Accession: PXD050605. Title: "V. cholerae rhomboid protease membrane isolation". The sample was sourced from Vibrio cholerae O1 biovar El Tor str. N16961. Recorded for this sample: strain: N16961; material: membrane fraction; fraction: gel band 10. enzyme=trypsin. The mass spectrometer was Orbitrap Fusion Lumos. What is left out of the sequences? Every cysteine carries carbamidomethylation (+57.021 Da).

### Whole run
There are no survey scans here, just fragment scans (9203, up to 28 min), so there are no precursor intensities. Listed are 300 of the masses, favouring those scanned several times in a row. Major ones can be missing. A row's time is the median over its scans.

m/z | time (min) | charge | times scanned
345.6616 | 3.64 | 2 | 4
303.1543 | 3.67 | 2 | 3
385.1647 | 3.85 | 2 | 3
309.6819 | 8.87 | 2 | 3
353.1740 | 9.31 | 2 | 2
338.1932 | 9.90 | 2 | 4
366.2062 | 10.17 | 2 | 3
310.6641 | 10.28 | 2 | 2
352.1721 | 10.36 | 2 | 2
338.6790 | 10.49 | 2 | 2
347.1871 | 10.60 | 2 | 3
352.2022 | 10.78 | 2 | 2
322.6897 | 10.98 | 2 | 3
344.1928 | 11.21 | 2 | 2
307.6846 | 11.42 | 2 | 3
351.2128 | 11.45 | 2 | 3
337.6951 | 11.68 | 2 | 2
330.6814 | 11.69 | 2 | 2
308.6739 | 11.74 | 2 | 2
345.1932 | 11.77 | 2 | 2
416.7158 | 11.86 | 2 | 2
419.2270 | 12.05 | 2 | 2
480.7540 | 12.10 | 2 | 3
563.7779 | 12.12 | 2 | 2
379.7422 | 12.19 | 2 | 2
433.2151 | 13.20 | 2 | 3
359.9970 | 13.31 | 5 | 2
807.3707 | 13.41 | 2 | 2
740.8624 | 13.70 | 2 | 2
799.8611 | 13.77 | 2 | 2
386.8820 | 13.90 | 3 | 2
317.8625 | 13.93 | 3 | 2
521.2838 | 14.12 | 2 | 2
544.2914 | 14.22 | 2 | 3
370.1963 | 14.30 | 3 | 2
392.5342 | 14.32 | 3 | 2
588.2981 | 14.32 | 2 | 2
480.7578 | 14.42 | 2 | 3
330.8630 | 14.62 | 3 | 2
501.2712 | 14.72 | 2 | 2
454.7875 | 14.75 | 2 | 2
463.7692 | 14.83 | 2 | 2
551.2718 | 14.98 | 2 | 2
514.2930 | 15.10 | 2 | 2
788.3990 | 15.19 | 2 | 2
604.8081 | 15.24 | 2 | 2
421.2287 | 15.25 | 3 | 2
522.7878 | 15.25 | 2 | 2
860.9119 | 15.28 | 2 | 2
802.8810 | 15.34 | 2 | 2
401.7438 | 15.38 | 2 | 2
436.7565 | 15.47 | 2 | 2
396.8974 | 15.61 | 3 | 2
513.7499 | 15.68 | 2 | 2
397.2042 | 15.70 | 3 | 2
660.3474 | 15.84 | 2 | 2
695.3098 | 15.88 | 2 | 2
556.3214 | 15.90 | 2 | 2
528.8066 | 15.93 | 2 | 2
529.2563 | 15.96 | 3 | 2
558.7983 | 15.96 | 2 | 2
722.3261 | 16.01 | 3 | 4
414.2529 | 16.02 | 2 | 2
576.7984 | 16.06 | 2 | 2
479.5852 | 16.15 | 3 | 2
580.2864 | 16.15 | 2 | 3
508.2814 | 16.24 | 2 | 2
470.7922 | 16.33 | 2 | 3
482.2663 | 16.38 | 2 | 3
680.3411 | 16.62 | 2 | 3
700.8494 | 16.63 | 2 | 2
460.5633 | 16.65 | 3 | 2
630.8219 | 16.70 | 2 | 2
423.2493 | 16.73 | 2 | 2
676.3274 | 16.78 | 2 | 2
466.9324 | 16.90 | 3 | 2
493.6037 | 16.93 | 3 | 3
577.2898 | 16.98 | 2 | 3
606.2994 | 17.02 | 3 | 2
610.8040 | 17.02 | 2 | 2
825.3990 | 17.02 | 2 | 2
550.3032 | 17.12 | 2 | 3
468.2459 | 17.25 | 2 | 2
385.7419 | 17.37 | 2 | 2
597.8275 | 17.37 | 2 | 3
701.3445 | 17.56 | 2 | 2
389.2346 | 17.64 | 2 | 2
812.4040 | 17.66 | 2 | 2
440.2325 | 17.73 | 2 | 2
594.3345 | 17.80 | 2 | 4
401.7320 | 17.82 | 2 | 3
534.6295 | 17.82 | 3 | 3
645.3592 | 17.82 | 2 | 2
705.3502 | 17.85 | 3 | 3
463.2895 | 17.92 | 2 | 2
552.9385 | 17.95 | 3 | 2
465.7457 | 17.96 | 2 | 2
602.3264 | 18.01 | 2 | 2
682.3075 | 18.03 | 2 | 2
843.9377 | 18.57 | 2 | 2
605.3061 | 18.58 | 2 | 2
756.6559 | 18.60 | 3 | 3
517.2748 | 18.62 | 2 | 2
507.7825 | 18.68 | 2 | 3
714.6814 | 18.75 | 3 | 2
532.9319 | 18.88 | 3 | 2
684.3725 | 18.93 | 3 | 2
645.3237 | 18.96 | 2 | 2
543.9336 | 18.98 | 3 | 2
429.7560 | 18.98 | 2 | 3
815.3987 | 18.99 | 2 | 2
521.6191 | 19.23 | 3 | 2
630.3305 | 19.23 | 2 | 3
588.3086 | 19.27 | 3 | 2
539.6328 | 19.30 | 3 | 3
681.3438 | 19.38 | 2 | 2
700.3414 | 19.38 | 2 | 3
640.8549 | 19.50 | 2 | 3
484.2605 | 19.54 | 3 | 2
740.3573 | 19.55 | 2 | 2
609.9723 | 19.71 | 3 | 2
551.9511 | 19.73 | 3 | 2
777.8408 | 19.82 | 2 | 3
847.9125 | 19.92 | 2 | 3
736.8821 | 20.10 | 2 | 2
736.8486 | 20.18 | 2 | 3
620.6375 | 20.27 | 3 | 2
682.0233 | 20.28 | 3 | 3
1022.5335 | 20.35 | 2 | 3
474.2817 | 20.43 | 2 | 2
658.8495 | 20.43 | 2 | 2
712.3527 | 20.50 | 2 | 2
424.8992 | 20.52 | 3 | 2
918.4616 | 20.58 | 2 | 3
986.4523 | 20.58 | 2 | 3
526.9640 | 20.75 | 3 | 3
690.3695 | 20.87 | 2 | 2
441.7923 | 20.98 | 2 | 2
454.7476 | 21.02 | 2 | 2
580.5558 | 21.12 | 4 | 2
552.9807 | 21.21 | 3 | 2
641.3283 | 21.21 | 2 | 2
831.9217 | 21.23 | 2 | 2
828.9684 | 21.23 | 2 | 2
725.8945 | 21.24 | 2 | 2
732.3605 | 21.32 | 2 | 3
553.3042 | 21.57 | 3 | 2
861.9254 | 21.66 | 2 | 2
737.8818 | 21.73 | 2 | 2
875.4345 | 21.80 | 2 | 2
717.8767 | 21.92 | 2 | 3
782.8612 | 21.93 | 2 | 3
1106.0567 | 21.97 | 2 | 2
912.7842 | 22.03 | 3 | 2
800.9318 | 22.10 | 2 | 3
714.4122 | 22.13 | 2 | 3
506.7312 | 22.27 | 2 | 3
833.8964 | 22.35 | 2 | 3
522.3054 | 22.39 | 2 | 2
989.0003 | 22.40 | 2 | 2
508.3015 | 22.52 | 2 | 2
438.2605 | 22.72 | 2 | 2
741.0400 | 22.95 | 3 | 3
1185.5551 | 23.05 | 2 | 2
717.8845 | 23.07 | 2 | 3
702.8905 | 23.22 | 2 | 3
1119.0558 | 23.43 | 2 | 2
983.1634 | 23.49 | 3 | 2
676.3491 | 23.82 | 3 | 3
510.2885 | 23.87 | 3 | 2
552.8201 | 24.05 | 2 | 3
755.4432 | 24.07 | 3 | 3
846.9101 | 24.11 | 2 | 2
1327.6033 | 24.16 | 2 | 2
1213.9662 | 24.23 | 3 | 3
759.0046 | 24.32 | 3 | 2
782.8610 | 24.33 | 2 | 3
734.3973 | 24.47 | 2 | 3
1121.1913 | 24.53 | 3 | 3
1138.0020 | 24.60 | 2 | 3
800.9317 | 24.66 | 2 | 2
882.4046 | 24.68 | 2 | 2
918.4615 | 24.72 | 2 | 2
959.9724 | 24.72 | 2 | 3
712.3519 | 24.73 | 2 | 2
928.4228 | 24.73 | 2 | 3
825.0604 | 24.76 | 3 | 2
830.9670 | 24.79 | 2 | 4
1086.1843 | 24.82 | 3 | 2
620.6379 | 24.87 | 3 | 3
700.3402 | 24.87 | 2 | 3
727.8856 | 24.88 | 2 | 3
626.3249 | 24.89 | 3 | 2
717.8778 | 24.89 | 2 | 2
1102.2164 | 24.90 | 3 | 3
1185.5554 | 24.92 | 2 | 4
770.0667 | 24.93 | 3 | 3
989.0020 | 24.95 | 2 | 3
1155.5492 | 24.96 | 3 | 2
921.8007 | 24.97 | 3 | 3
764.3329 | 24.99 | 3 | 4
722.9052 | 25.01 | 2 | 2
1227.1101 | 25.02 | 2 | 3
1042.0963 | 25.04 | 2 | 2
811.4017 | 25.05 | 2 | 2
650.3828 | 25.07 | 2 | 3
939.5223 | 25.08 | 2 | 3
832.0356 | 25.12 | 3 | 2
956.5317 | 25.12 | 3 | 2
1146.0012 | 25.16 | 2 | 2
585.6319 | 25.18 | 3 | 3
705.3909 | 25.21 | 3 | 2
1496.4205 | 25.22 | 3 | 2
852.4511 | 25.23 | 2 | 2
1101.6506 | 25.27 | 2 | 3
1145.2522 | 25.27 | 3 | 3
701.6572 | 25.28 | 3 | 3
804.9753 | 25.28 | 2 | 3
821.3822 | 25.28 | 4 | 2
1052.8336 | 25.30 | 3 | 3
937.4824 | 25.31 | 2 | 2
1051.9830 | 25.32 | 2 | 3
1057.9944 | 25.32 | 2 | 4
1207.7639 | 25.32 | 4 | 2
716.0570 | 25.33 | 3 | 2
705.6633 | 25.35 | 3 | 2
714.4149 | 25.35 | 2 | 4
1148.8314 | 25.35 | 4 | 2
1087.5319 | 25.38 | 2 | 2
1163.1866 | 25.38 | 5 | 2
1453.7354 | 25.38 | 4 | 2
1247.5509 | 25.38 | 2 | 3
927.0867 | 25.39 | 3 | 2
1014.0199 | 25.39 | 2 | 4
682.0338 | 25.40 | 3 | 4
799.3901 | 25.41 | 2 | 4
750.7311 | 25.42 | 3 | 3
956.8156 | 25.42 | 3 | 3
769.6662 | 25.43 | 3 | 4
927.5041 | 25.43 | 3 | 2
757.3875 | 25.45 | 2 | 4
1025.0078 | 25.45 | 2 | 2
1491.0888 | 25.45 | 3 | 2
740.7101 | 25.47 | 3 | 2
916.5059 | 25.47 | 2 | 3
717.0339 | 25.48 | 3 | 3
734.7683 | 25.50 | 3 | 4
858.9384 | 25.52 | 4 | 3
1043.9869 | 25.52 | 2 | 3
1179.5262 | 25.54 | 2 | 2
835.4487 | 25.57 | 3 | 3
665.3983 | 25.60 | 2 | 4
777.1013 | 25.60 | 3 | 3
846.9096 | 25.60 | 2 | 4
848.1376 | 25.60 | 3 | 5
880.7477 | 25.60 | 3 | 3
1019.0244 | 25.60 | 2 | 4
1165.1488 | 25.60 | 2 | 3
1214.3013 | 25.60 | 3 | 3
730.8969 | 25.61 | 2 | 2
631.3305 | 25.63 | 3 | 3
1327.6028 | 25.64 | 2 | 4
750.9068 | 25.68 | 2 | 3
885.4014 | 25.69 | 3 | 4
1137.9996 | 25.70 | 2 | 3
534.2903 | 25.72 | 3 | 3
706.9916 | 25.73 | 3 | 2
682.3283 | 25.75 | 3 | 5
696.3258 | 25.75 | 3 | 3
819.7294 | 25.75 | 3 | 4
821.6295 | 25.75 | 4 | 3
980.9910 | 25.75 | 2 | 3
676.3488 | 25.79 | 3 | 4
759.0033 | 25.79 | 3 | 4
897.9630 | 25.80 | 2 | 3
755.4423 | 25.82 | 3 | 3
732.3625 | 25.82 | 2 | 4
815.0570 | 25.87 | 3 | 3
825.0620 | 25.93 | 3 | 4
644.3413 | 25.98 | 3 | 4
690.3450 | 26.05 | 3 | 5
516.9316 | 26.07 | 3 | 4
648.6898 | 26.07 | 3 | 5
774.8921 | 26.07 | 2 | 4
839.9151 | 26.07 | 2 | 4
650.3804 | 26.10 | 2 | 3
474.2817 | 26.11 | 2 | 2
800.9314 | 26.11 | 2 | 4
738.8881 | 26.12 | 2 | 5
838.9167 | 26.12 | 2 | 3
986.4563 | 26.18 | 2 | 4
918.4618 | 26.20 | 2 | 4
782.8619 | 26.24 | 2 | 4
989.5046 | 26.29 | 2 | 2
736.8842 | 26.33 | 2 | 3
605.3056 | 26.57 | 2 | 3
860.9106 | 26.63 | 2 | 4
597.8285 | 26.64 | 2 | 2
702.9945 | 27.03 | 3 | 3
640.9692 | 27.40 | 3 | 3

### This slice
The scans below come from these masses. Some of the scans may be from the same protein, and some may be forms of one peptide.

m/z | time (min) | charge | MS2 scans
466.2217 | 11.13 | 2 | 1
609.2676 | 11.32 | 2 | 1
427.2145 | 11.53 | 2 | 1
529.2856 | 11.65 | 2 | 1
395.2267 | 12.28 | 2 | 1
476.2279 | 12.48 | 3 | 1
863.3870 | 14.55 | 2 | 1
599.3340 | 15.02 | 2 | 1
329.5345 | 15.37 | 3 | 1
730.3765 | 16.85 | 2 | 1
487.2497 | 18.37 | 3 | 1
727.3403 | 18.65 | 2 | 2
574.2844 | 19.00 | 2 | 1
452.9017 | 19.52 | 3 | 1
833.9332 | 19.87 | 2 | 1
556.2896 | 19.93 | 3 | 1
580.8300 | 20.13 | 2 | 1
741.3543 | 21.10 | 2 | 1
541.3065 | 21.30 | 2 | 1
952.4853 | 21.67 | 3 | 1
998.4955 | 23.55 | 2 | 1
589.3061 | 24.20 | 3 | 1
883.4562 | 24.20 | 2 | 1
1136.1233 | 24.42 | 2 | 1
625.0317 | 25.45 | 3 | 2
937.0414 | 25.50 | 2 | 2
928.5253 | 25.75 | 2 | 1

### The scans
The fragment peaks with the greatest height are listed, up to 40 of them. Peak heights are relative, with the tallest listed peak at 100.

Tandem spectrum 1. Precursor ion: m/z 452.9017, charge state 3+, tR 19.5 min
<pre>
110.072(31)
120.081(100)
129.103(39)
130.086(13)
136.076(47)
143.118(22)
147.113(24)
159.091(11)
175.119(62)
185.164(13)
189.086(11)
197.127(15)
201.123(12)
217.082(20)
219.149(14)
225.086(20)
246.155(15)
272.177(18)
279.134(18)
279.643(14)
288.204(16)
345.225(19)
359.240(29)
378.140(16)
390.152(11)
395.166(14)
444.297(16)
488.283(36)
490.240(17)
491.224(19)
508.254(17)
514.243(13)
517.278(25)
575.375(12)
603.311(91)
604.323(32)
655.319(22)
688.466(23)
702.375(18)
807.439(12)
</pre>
Peak labels:
ion	m/z
imm(H)	110.07
imm(F)	120.08
y1	175.12
y2	288.20
y3	359.24
b3-NH3	378.14
b3	395.17
y4	488.28
b4-H2O	490.24
b4-NH3	491.22
b4	508.25
y5	603.31
b5	655.32
y6	702.38
Interpretation: QHEIFVDEALR - 99%
Protein: Quinolinate synthase (nadA, Q9KR14)

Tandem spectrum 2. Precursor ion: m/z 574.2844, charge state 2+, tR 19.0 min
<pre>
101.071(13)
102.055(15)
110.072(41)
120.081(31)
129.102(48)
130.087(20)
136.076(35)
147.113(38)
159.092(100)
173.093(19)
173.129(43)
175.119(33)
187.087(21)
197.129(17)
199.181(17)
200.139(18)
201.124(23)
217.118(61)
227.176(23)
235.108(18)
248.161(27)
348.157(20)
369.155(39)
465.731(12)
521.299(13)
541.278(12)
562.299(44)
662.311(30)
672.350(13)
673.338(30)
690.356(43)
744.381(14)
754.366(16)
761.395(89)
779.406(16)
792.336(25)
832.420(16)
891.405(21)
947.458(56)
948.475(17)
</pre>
Peak labels:
ion	m/z
imm(Q)	101.07
a1	102.06
y1-H2O	129.10
y1-NH3	130.09
y1	147.11
imm(W)	159.09
a2	173.09
y2	248.16
b3-H2O	369.16
y7-NH3^2	465.73
y4	562.30
y5-H2O	672.35
y5-NH3	673.34
y5	690.36
y6	761.40
Interpretation: EAWAQWQTK - 90%
Protein: Probable Fe(2+)-trafficking protein (VC_0451, Q9KUR4)

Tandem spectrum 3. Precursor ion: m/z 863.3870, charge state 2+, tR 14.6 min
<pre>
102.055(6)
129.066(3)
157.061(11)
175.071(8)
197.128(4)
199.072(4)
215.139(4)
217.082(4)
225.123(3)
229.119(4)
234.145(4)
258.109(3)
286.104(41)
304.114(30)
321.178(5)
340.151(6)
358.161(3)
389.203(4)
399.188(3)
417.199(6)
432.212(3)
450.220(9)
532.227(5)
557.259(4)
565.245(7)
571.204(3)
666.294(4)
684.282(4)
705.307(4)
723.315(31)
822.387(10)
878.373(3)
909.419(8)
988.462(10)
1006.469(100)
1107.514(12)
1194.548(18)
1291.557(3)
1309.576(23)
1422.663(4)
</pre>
Peak labels:
ion	m/z
imm(E)	102.06
b2-H2O	157.06
b2	175.07
internal SE-H2O	199.07
internal SE	217.08
internal ID	229.12
y2	234.15
b3-H2O	286.10
b3	304.11
y3	321.18
internal EID-H2O	340.15
internal EID	358.16
a4	389.20
b4-H2O	399.19
b4	417.20
y4-H2O	432.21
y4	450.22
b5	532.23
internal PSVGTD	557.26
y5	565.25
y6	666.29
y7-H2O	705.31
y7	723.32
y8	822.39
y9	909.42
y10-H2O	988.46
y10	1006.47
y11	1107.51
y12	1194.55
y13-H2O	1291.56
y13	1309.58
y14	1422.66
Interpretation: SSEIDSTPSVGTDESSK - 99%
Protein: Purine-binding chemotaxis protein CheW (VC_2059, Q9KQE1)

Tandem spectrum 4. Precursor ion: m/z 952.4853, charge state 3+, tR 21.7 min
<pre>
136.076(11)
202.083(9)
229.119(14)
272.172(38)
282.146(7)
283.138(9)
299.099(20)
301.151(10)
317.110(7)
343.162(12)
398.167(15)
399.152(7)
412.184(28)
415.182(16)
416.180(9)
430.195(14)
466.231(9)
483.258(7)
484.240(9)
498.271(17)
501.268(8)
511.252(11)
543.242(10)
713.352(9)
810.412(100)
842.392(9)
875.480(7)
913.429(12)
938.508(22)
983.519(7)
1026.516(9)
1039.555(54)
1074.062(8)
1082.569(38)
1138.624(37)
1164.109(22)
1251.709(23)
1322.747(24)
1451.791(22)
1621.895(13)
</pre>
Peak labels:
ion	m/z
imm(Y)	136.08
internal NS	202.08
b2	229.12
y2	272.17
internal DNS-H2O	299.10
internal NSV	301.15
internal DNS	317.11
b3	343.16
b4-H2O	412.18
internal PTTD	415.18
internal DNSV	416.18
b4	430.20
y4	498.27
b5-H2O	511.25
internal PTTDQ	543.24
y7	810.41
y16^2	875.48
y8	938.51
y18^2	983.52
y9	1039.56
y20-NH3^2	1074.06
y20^2	1082.57
y10	1138.62
y21^2	1164.11
y11	1251.71
y12	1322.75
y13	1451.79
y15	1621.90
Interpretation: LDNSVYPTTDQGLEALVTKPTNPEPR - 99%
Protein: Type II secretion system core protein G (epsG, P45773)

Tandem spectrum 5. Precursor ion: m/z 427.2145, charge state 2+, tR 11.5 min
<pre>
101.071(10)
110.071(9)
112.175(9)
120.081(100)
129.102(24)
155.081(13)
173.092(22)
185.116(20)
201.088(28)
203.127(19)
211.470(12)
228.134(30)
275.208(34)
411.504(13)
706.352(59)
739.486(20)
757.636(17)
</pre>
Peak labels:
ion	m/z
imm(Q)	101.07
imm(F)	120.08
y1-H2O	129.10
y2	275.21
y6	706.35
Interpretation: FGQMDKK - 50%; alternatively another sequence or form - 50%
Protein: DUF2897 domain-containing protein (VC_2154, Q9KQ50), if the peptide is right

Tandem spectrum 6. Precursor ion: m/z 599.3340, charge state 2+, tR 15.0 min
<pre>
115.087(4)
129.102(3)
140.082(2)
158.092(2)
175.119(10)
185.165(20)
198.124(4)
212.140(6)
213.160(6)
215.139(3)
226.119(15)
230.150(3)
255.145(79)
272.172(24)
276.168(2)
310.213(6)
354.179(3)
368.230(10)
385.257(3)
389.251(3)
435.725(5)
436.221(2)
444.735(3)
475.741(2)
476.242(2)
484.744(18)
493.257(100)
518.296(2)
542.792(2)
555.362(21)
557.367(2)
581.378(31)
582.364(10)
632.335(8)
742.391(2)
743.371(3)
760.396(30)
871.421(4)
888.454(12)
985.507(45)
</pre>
Peak labels:
ion	m/z
y1-NH3	158.09
y1	175.12
a2	185.17
internal PQ-CO	198.12
b2	213.16
internal LT	215.14
internal PQ	226.12
y2	276.17
b3	310.21
internal PQQ	354.18
y3	389.25
y7-H2O^2	435.73
y7-NH3^2	436.22
y7^2	444.74
y8-NH3^2	484.74
y8^2	493.26
y4	518.30
y9^2	542.79
y5	632.34
y6-H2O	742.39
y6-NH3	743.37
y6	760.40
y7-NH3	871.42
y7	888.45
y8	985.51
Interpretation: LVPQQNELTR - 99%
Protein: Flagellar hook protein FlgE (VC_2197, Q9KQ10)

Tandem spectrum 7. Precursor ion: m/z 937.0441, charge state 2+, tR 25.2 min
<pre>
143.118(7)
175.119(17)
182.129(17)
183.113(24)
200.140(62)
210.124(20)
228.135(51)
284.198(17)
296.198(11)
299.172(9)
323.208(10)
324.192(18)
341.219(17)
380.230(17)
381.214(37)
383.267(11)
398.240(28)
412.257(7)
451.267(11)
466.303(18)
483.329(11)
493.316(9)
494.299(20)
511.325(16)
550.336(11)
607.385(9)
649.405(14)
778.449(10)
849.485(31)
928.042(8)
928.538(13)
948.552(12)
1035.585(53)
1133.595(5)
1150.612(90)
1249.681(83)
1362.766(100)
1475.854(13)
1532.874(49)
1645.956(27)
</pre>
Peak labels:
ion	m/z
y1	175.12
a2	200.14
b2-H2O	210.12
b2	228.14
internal IGI	284.20
b3-H2O	323.21
b3-NH3	324.19
b3	341.22
b4-H2O	380.23
b4-NH3	381.21
internal VIGI	383.27
b4	398.24
y3	451.27
a5	483.33
b5-H2O	493.32
b5-NH3	494.30
b5	511.33
y4	550.34
b6-NH3	607.39
y5	649.41
y6	778.45
y7	849.49
parent-H2O^2	928.04
parent-NH3^2	928.54
y8	948.55
y9	1035.59
y10-NH3	1133.60
y10	1150.61
y11	1249.68
y12	1362.77
y13	1475.85
y14	1532.87
y15	1645.96
Interpretation: QVIGILVDSVAEVVYLR - 99%
Protein: Purine-binding chemotaxis protein CheW (VC_2059, Q9KQE1)

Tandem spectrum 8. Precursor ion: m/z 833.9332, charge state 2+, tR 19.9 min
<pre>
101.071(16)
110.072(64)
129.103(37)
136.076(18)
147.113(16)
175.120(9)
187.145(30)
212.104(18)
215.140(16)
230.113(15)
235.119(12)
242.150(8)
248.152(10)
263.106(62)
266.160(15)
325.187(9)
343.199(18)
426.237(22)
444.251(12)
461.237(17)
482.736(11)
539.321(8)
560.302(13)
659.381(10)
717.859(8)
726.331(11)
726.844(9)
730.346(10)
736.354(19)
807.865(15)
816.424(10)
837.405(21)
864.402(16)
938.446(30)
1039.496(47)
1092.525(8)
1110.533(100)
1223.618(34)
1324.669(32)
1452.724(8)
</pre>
Peak labels:
ion	m/z
imm(Q)	101.07
imm(H)	110.07
imm(Y)	136.08
y1	175.12
a2	187.15
internal QT-H2O	212.10
b2	215.14
internal QT	230.11
internal LQ	242.15
b3-H2O	325.19
b3	343.20
b4-H2O	426.24
b4	444.25
b5-H2O	539.32
y13-H2O^2	717.86
y6	736.35
y7	837.41
y8	938.45
y9	1039.50
y10-H2O	1092.53
y10	1110.53
y11	1223.62
y12	1324.67
y13	1452.72
Interpretation: TLQTIATTTGGHYFR - 99%
Protein: VWFA domain-containing protein (VC_A0172, Q9KMZ4)

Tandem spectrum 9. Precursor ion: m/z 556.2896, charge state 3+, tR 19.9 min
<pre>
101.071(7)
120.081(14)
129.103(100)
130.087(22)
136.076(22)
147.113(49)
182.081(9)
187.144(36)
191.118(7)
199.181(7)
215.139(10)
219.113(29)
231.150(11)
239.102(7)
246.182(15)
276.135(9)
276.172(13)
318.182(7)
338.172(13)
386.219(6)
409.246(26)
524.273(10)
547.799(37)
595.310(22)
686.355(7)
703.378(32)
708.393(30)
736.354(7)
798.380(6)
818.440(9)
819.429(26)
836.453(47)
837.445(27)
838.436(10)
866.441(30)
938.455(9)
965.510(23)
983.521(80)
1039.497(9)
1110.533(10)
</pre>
The same neutral mass as scan 8, in a different charge state and at about the same time. Recurring here: that scan's b2, y6, y8, y9 and y10.
Peak labels:
ion	m/z
imm(Q)	101.07
imm(F)	120.08
imm(Y)	136.08
a2	187.14
b2	215.14
y6	736.35
y8	938.46
y9	1039.50
y10	1110.53
Interpretation: TLQTIATTTGGHYFR - 90%
Protein: VWFA domain-containing protein (VC_A0172, Q9KMZ4)
Probably mixed in: KFQLADYVK (2+, m/z 556.31): y1 147.11, y2 246.18, b2 276.17, y3 409.25, y4 524.27, y5 595.31, b6 703.38, y6 708.39, y7 836.45, b7 866.44, b8 965.51, y8 983.52

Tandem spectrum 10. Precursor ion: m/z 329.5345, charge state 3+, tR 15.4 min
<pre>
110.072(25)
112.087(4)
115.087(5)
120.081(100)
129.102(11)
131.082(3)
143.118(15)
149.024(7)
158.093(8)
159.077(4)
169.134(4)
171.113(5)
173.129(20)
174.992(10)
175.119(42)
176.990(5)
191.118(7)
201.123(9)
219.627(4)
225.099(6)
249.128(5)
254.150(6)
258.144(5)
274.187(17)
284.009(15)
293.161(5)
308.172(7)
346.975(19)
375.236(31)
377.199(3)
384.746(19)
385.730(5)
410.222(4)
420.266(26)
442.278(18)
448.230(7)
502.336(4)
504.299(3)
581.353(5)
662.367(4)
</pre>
Peak labels:
ion	m/z
imm(R-NH3)	112.09
imm(F)	120.08
internal GL-CO	143.12
y1-NH3	158.09
internal GL	171.11
y1	175.12
a2	191.12
y7^2	384.75
y8^2	420.27
y4	442.28
y5-NH3	581.35
Interpretation: FAGLRPVAR - 98%
Protein: DNA-binding transcriptional regulator BolA (bolA, Q9KPS0)

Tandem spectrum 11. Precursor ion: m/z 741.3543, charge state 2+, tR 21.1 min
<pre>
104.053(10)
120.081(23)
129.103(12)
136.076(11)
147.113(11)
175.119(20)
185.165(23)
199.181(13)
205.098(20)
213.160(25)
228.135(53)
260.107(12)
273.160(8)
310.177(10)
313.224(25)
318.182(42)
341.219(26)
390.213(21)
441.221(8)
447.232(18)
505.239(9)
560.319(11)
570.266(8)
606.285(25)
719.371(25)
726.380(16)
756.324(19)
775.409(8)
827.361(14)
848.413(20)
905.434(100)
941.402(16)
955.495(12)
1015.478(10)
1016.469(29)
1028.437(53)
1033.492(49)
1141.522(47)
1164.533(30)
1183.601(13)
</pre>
Peak labels:
ion	m/z
imm(M)	104.05
imm(F)	120.08
y1	175.12
b2	205.10
internal MQ	260.11
b3	318.18
y3	390.21
y4	505.24
y5	606.29
y6	719.37
y7	848.41
y8	905.43
y9-H2O	1015.48
y9-NH3	1016.47
y9	1033.49
y10	1164.53
Interpretation: FGLMQGEITDNTR - 99%
Protein: Purine-binding chemotaxis protein CheW (VC_2059, Q9KQE1)
Probably mixed in: GGLILSNAGEEMYK (2+, m/z 741.37): y1 147.11, b3 228.14, y2 310.18, b4 341.22, y3 441.22, y6 756.32, y7 827.36, y8 941.40, y9 1028.44, y10 1141.52

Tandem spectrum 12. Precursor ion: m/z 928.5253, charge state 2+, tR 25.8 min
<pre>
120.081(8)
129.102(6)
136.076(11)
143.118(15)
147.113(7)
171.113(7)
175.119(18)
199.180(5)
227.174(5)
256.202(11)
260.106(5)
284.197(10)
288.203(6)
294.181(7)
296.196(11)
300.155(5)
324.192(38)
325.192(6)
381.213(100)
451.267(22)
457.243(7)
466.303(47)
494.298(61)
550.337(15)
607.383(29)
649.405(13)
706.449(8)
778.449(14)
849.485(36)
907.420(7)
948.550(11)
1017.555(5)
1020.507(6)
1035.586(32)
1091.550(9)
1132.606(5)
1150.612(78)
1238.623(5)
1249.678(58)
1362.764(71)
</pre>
Relative to scan 7, this peptide measures about 17.04 Da lighter. Recurring here: that scan's y5, y6, y7, y8, y9, y10, y11 and y12. Moved by the same mass: that scan's b5 to 494.30.
Peak labels:
ion	m/z
imm(Y)	136.08
internal IG-CO	143.12
internal IG	171.11
y1	175.12
internal IL-CO	199.18
internal IL	227.17
internal IGI	284.20
y2	288.20
a3	296.20
internal VAE	300.16
b3	324.19
b4	381.21
y3	451.27
a5	466.30
b5	494.30
y4	550.34
b6	607.38
y5	649.41
b7	706.45
y6	778.45
y7	849.49
y8	948.55
y9	1035.59
y10-H2O	1132.61
y10	1150.61
y11	1249.68
y12	1362.76
Interpretation: (pyro)-QVIGILVDSVAEVVYLR - 90%
Protein: Purine-binding chemotaxis protein CheW (VC_2059, Q9KQE1)

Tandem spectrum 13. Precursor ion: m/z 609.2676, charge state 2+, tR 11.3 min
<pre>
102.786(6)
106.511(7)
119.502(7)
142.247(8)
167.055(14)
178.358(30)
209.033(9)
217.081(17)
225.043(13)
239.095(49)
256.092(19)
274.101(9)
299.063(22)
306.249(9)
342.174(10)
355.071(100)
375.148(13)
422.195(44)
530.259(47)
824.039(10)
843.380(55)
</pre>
Peak labels:
ion	m/z
b3-H2O	256.09
b3	274.10
b4	375.15
y8^2	422.20
y5	530.26
y8	843.38
Interpretation: GTDTPSEPKDNG - 90%
Protein: DUF2897 domain-containing protein (VC_2154, Q9KQ50)

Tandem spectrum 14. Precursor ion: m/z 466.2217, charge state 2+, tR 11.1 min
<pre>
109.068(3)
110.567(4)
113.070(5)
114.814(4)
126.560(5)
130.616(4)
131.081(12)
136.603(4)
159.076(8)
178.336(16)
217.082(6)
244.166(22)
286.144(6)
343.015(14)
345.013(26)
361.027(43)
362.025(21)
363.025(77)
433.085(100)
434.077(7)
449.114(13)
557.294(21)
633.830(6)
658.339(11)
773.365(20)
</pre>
Peak labels:
ion	m/z
a2	131.08
b2	159.08
y2	244.17
y5	557.29
y6	658.34
y7	773.37
Interpretation: GTDTPSEPK - 99%
Protein: DUF2897 domain-containing protein (VC_2154, Q9KQ50)

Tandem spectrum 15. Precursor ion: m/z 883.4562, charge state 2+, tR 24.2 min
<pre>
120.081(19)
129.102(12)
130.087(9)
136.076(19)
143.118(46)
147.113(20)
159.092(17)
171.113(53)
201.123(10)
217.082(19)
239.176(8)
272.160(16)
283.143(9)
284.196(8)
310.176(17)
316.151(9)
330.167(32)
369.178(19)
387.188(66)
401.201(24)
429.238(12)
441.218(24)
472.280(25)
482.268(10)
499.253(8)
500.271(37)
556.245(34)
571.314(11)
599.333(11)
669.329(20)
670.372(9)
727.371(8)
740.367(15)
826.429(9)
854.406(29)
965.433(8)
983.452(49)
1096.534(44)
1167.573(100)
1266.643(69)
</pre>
Peak labels:
ion	m/z
y1-H2O	129.10
y1-NH3	130.09
imm(Y)	136.08
a2	143.12
y1	147.11
b2	171.11
internal VT	201.12
internal TD	217.08
b3	272.16
internal IVA	284.20
y2	310.18
internal VTD	316.15
internal TDI	330.17
b4-H2O	369.18
b4	387.19
internal VTDI	429.24
y3	441.22
a5	472.28
b5	500.27
y4	556.25
y5	669.33
b7	670.37
y6	740.37
y7	854.41
y8-H2O	965.43
y8	983.45
y9	1096.53
y10	1167.57
y11	1266.64
Interpretation: AVTDIVALENALDMYK - 99%
Protein: Type II secretion system core protein G (epsG, P45773)

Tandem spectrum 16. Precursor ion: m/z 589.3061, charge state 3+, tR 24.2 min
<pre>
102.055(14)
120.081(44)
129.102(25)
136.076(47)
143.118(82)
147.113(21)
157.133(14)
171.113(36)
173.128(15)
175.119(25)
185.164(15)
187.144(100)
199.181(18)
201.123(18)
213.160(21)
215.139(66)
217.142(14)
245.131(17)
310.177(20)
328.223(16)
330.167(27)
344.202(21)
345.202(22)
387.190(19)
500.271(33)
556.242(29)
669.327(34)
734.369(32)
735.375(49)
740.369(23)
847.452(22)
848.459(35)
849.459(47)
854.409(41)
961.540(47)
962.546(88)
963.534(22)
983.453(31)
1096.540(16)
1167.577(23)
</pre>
Same neutral mass as scan 15, in a different charge state and at about the same time. Recurring here: that scan's y2, y4, y5, y6, y7, y8, y9 and y10.
Peak labels:
ion	m/z
imm(E)	102.06
y1-H2O	129.10
imm(Y)	136.08
a2	143.12
y1	147.11
b2	171.11
y2	310.18
internal TDI	330.17
b4	387.19
b5	500.27
y4	556.24
y5	669.33
y6	740.37
y7	854.41
y8	983.45
y9	1096.54
y10	1167.58
Interpretation: AVTDIVALENALDMYK - 99%
Protein: Type II secretion system core protein G (epsG, P45773)

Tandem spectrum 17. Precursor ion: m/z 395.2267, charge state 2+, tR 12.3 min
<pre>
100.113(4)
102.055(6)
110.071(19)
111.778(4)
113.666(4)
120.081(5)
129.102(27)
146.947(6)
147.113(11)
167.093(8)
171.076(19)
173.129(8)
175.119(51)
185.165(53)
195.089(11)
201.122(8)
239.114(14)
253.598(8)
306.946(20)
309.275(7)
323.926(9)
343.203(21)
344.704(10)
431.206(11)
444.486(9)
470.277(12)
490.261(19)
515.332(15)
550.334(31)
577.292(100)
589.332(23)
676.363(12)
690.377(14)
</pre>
Peak labels:
ion	m/z
imm(E)	102.06
a2	173.13
y1	175.12
b2	201.12
y4	490.26
y5	589.33
y6	690.38
Interpretation: VTVVSER - 95%
Protein: DNA-binding transcriptional regulator BolA (bolA, Q9KPS0)

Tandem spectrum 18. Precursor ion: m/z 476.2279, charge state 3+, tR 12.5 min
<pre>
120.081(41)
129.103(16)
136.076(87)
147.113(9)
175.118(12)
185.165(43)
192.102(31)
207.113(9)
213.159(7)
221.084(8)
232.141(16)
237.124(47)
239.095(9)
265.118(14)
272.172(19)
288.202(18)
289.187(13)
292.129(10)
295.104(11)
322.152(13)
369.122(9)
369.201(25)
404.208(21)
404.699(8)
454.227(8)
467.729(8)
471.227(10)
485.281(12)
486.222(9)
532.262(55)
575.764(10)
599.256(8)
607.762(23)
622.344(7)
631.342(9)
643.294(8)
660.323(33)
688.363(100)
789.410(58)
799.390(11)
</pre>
Peak labels:
ion	m/z
y1	175.12
a2	185.17
b2	213.16
y2	272.17
y4	485.28
y8^2	486.22
y10-CH4SO^2	575.76
y10-NH3^2	599.26
y10^2	607.76
y5	622.34
Interpretation: VINESDM(ox)HNVPR - 99%
Protein: DNA-binding transcriptional regulator BolA (bolA, Q9KPS0)
Probably mixed in: SGFQYHGR (2+, m/z 476.23): y2 232.14, b3 292.13, y3 369.20, y4 532.26, y5 660.32

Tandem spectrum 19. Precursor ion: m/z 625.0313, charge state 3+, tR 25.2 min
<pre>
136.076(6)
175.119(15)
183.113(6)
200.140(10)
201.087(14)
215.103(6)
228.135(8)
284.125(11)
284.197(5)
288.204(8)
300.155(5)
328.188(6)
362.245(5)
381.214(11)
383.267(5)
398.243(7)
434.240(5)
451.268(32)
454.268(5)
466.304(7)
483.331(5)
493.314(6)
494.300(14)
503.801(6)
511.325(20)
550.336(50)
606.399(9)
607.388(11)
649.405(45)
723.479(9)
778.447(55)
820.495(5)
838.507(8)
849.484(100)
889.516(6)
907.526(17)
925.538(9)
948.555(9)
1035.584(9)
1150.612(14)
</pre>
Same neutral mass as scan 7, at another charge and at about the same time. Shared peaks include that scan's y3, y4, y5, y6, y7, y8, y9 and y10.
Peak labels:
ion	m/z
imm(Y)	136.08
y1	175.12
a2	200.14
internal AE	201.09
internal VD	215.10
b2	228.14
internal IGI	284.20
y2	288.20
internal VAE	300.16
internal LVD	328.19
b4-NH3	381.21
internal VIGI	383.27
b4	398.24
y3-NH3	434.24
y3	451.27
a5	483.33
b5-H2O	493.31
b5-NH3	494.30
b5	511.33
y4	550.34
b6-H2O	606.40
b6-NH3	607.39
y5	649.41
b7	723.48
y6	778.45
b8-H2O	820.50
b8	838.51
y7	849.48
b9-H2O	907.53
b9	925.54
y8	948.56
y9	1035.58
y10	1150.61
Interpretation: QVIGILVDSVAEVVYLR - 99%
Protein: Purine-binding chemotaxis protein CheW (VC_2059, Q9KQE1)

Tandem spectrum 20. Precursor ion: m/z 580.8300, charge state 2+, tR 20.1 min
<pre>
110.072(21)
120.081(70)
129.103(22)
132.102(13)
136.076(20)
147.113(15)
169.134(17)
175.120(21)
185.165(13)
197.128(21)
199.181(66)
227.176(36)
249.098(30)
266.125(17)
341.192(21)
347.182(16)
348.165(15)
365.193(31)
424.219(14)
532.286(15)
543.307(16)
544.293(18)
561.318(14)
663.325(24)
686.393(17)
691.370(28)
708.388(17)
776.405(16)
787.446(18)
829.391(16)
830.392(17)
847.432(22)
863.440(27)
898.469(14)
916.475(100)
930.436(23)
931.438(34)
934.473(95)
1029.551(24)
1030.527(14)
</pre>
Peak labels:
ion	m/z
y1	175.12
a2	199.18
b2	227.18
y5	532.29
y6	663.33
y7	776.41
y8	863.44
y9-H2O	916.48
y9	934.47
y10-H2O	1029.55
y10-NH3	1030.53
Interpretation: ILASLMTQAGR - 90%
Protein: DNA-binding response regulator (VC_A1105, Q9KKK0)
Probably mixed in: QHVPVFVTDEMIGHK (3+, m/z 579.63): y1 147.11, b2 266.13, y3 341.19, b3 365.19, b5 561.32, b6 708.39, y7 829.39, y8 930.44

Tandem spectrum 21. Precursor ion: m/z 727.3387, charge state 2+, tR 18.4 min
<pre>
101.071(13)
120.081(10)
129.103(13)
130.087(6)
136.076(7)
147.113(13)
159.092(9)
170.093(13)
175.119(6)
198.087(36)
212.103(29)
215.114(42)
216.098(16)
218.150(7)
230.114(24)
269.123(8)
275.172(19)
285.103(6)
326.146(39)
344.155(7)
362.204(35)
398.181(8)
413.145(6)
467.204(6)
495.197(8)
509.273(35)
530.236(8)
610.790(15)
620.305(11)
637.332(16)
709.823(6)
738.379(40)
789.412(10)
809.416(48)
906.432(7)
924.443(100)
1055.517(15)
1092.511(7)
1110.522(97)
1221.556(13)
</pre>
Peak labels:
ion	m/z
imm(Q)	101.07
imm(F)	120.08
y1-H2O	129.10
y1-NH3	130.09
y1	147.11
imm(W)	159.09
b3-H2O	198.09
internal TQ-H2O	212.10
b3	216.10
y2	218.15
internal TQ	230.11
y3	275.17
b4-H2O	326.15
b4	344.16
y4	362.20
y5	509.27
b5	530.24
y11-H2O^2	610.79
y6-NH3	620.31
y6	637.33
y7	738.38
y8	809.42
y9-H2O	906.43
y9	924.44
y10-H2O	1092.51
y10	1110.52
y11-NH3	1221.56
Interpretation: GGTQWDATQFSGAK - 99%
Protein: Flagellar hook protein FlgE (VC_2197, Q9KQ10)

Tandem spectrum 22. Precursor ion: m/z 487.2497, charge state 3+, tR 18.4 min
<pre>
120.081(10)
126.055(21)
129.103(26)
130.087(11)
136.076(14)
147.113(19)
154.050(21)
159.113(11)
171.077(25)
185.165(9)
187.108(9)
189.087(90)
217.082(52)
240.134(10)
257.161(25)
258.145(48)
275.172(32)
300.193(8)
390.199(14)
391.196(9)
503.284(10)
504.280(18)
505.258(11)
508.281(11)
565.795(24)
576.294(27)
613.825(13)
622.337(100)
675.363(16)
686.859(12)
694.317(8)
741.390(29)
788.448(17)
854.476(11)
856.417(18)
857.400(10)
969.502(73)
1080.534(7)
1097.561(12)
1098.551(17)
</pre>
Peak labels:
ion	m/z
y1-H2O	129.10
y1-NH3	130.09
y1	147.11
a2	189.09
b2	217.08
y2-H2O	257.16
y2-NH3	258.15
y2	275.17
y3	390.20
y4	503.28
y8^2	508.28
y9^2	565.80
y10-NH3^2	613.83
y10^2	622.34
y11^2	686.86
Interpretation: SELDRLNELDQK - 99%
Protein: DUF2897 domain-containing protein (VC_2154, Q9KQ50)

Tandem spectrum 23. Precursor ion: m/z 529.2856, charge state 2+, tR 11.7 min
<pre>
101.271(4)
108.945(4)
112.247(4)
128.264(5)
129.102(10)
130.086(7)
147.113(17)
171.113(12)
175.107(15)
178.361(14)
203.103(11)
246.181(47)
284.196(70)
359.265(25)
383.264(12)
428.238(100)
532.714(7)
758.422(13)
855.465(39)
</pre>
Peak labels:
ion	m/z
y1-H2O	129.10
y1-NH3	130.09
y1	147.11
a2	175.11
b2	203.10
y9^2	428.24
y8	758.42
y9	855.47
Interpretation: TTPGQGVQAAK - 90%
Protein: Flagellar hook protein FlgE (VC_2197, Q9KQ10)

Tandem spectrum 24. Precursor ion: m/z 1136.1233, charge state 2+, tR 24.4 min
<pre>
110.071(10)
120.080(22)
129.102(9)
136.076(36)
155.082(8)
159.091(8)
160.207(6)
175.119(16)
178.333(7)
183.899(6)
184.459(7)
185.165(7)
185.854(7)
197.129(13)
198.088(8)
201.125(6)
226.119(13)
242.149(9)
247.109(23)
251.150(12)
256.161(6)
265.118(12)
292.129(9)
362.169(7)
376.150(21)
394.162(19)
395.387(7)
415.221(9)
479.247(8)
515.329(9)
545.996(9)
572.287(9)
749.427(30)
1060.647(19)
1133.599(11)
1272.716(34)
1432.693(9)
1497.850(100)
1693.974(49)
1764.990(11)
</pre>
Peak labels:
ion	m/z
imm(Y)	136.08
internal PG	155.08
y1	175.12
internal PV	197.13
internal PGA	226.12
b2-H2O	247.11
b2	265.12
b3-H2O	376.15
b3	394.16
internal TEIA	415.22
y4	515.33
y14^2	749.43
y9	1060.65
y11	1272.72
y14	1497.85
y16	1693.97
y17	1764.99
Interpretation: YTEIAPVPGAPDYVLGIINLR - 90%
Protein: Purine-binding chemotaxis protein CheW (VC_2059, Q9KQE1)

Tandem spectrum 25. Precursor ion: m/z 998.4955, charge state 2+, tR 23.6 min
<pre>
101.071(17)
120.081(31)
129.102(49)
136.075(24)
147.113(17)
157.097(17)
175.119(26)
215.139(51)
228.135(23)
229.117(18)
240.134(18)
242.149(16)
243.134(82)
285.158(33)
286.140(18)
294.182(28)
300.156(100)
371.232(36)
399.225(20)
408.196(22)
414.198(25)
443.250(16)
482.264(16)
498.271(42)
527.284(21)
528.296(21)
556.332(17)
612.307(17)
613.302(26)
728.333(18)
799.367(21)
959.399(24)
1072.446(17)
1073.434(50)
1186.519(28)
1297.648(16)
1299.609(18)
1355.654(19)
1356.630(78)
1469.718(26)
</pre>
Peak labels: none
Interpretation: unknown
Seems to contain ions of: IEGVQIGLINCADNGFFK (2+, m/z 998.00): y1 147.11, b2 243.13, y2 294.18, b3 300.16, b4 399.23, y4 498.27, b5 527.28, y9 1072.45

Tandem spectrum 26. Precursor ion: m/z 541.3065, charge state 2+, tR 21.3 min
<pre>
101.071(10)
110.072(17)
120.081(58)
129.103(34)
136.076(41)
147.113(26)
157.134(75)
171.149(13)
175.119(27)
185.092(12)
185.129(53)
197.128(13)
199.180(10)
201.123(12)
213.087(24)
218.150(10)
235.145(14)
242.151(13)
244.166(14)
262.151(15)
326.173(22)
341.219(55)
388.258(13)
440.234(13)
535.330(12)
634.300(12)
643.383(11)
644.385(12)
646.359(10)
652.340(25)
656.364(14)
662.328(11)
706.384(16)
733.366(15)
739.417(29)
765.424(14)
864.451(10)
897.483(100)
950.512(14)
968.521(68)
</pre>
Peak labels:
ion	m/z
imm(F)	120.08
y1-H2O	129.10
y1	147.11
a2	157.13
b2	185.13
y2-NH3	201.12
y2	218.15
b3	242.15
y4	388.26
y5	535.33
y7	739.42
y9	897.48
y10-H2O	950.51
y10	968.52
Interpretation: IAGTGFFAVAK - 99%
Protein: Flagellar hook protein FlgE (VC_2197, Q9KQ10)

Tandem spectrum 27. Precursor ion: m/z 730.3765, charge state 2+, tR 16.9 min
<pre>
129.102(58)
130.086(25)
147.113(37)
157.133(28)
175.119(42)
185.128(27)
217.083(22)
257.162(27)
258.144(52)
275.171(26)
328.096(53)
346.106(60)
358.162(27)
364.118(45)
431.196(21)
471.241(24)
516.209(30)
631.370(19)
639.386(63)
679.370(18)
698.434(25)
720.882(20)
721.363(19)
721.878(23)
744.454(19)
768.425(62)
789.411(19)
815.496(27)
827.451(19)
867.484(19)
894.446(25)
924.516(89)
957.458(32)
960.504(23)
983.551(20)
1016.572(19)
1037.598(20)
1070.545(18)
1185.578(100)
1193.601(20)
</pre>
Same neutral mass as scan 22, at another charge, but 2 min earlier. Shared peaks include that scan's b2, y1 and y2.
Peak labels:
ion	m/z
y1-H2O	129.10
y1-NH3	130.09
y1	147.11
b2	217.08
y2-H2O	257.16
y2-NH3	258.14
y2	275.17
internal ELD	358.16
parent-H2O^2	721.36
b8	957.46
b9	1070.55
b10	1185.58
Interpretation: SELDRLNELDQK - 90%
Protein: DUF2897 domain-containing protein (VC_2154, Q9KQ50)

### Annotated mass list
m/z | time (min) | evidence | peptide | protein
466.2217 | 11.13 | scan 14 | GTDTPSEPK | DUF2897 domain-containing protein (Q9KQ50)
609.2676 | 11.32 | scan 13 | GTDTPSEPKDNG | DUF2897 domain-containing protein (Q9KQ50)
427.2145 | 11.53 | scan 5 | FGQMDKK (only a guess) | DUF2897 domain-containing protein (Q9KQ50), if the peptide is right
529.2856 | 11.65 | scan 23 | TTPGQGVQAAK | Flagellar hook protein FlgE (Q9KQ10)
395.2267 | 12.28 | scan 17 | VTVVSER | bolA
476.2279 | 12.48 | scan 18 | VINESDM(ox)HNVPR | bolA
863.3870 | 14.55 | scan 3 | SSEIDSTPSVGTDESSK | Purine-binding chemotaxis protein CheW (Q9KQE1)
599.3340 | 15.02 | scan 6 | LVPQQNELTR | Flagellar hook protein FlgE (Q9KQ10)
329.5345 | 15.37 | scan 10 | FAGLRPVAR | bolA
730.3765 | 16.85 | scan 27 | SELDRLNELDQK | DUF2897 domain-containing protein (Q9KQ50)
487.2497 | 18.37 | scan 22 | SELDRLNELDQK | DUF2897 domain-containing protein (Q9KQ50)
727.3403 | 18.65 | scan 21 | GGTQWDATQFSGAK | Flagellar hook protein FlgE (Q9KQ10)
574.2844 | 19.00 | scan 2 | EAWAQWQTK | VC_0451
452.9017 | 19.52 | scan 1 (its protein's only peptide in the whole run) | QHEIFVDEALR | nadA (rests on one peptide)
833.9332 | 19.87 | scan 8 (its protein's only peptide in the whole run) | TLQTIATTTGGHYFR | VWFA domain-containing protein (Q9KMZ4) (rests on one peptide)
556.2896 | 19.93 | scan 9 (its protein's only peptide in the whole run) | TLQTIATTTGGHYFR | VWFA domain-containing protein (Q9KMZ4) (rests on one peptide)
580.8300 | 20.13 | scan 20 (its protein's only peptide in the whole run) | ILASLMTQAGR | DNA-binding response regulator (Q9KKK0) (rests on one peptide)
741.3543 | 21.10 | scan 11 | FGLMQGEITDNTR | Purine-binding chemotaxis protein CheW (Q9KQE1)
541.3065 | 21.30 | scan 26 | IAGTGFFAVAK | Flagellar hook protein FlgE (Q9KQ10)
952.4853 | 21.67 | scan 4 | LDNSVYPTTDQGLEALVTKPTNPEPR | epsG
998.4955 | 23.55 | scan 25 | no label | -
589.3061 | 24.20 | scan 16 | AVTDIVALENALDMYK | epsG
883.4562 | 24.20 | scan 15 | AVTDIVALENALDMYK | epsG
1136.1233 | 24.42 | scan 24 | YTEIAPVPGAPDYVLGIINLR | Purine-binding chemotaxis protein CheW (Q9KQE1)
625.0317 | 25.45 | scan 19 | QVIGILVDSVAEVVYLR | Purine-binding chemotaxis protein CheW (Q9KQE1)
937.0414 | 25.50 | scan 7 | QVIGILVDSVAEVVYLR | Purine-binding chemotaxis protein CheW (Q9KQE1)
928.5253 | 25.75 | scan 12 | (pyro)-QVIGILVDSVAEVVYLR | Purine-binding chemotaxis protein CheW (Q9KQE1)

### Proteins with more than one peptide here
- Scans 3, 7, 11, 12, 19 and 24: 4 peptides of Purine-binding chemotaxis protein CheW (VC_2059, Q9KQE1). These scans cover residues 54-74, 87-99 and 108-141 of its 174 residues.
- Scans 4, 15 and 16: 2 peptides of Type II secretion system core protein G (epsG, P45773). These scans cover residues 45-86 of its 146 residues.
- Scans 6, 21, 23 and 26: 4 peptides of Flagellar hook protein FlgE (VC_2197, Q9KQ10). These scans cover residues 52-62, 83-93, 96-105 and 361-374 of its 434 residues.
- Scans 10, 17 and 18: 3 peptides of DNA-binding transcriptional regulator BolA (bolA, Q9KPS0). These scans cover residues 21-32 and 40-55 of its 106 residues.
- Scans 13, 14, 22 and 27: 3 peptides of DUF2897 domain-containing protein (VC_2154, Q9KQ50). These scans cover residues 44-55 and 63-74 of its 74 residues. Scan 5 may belong here too.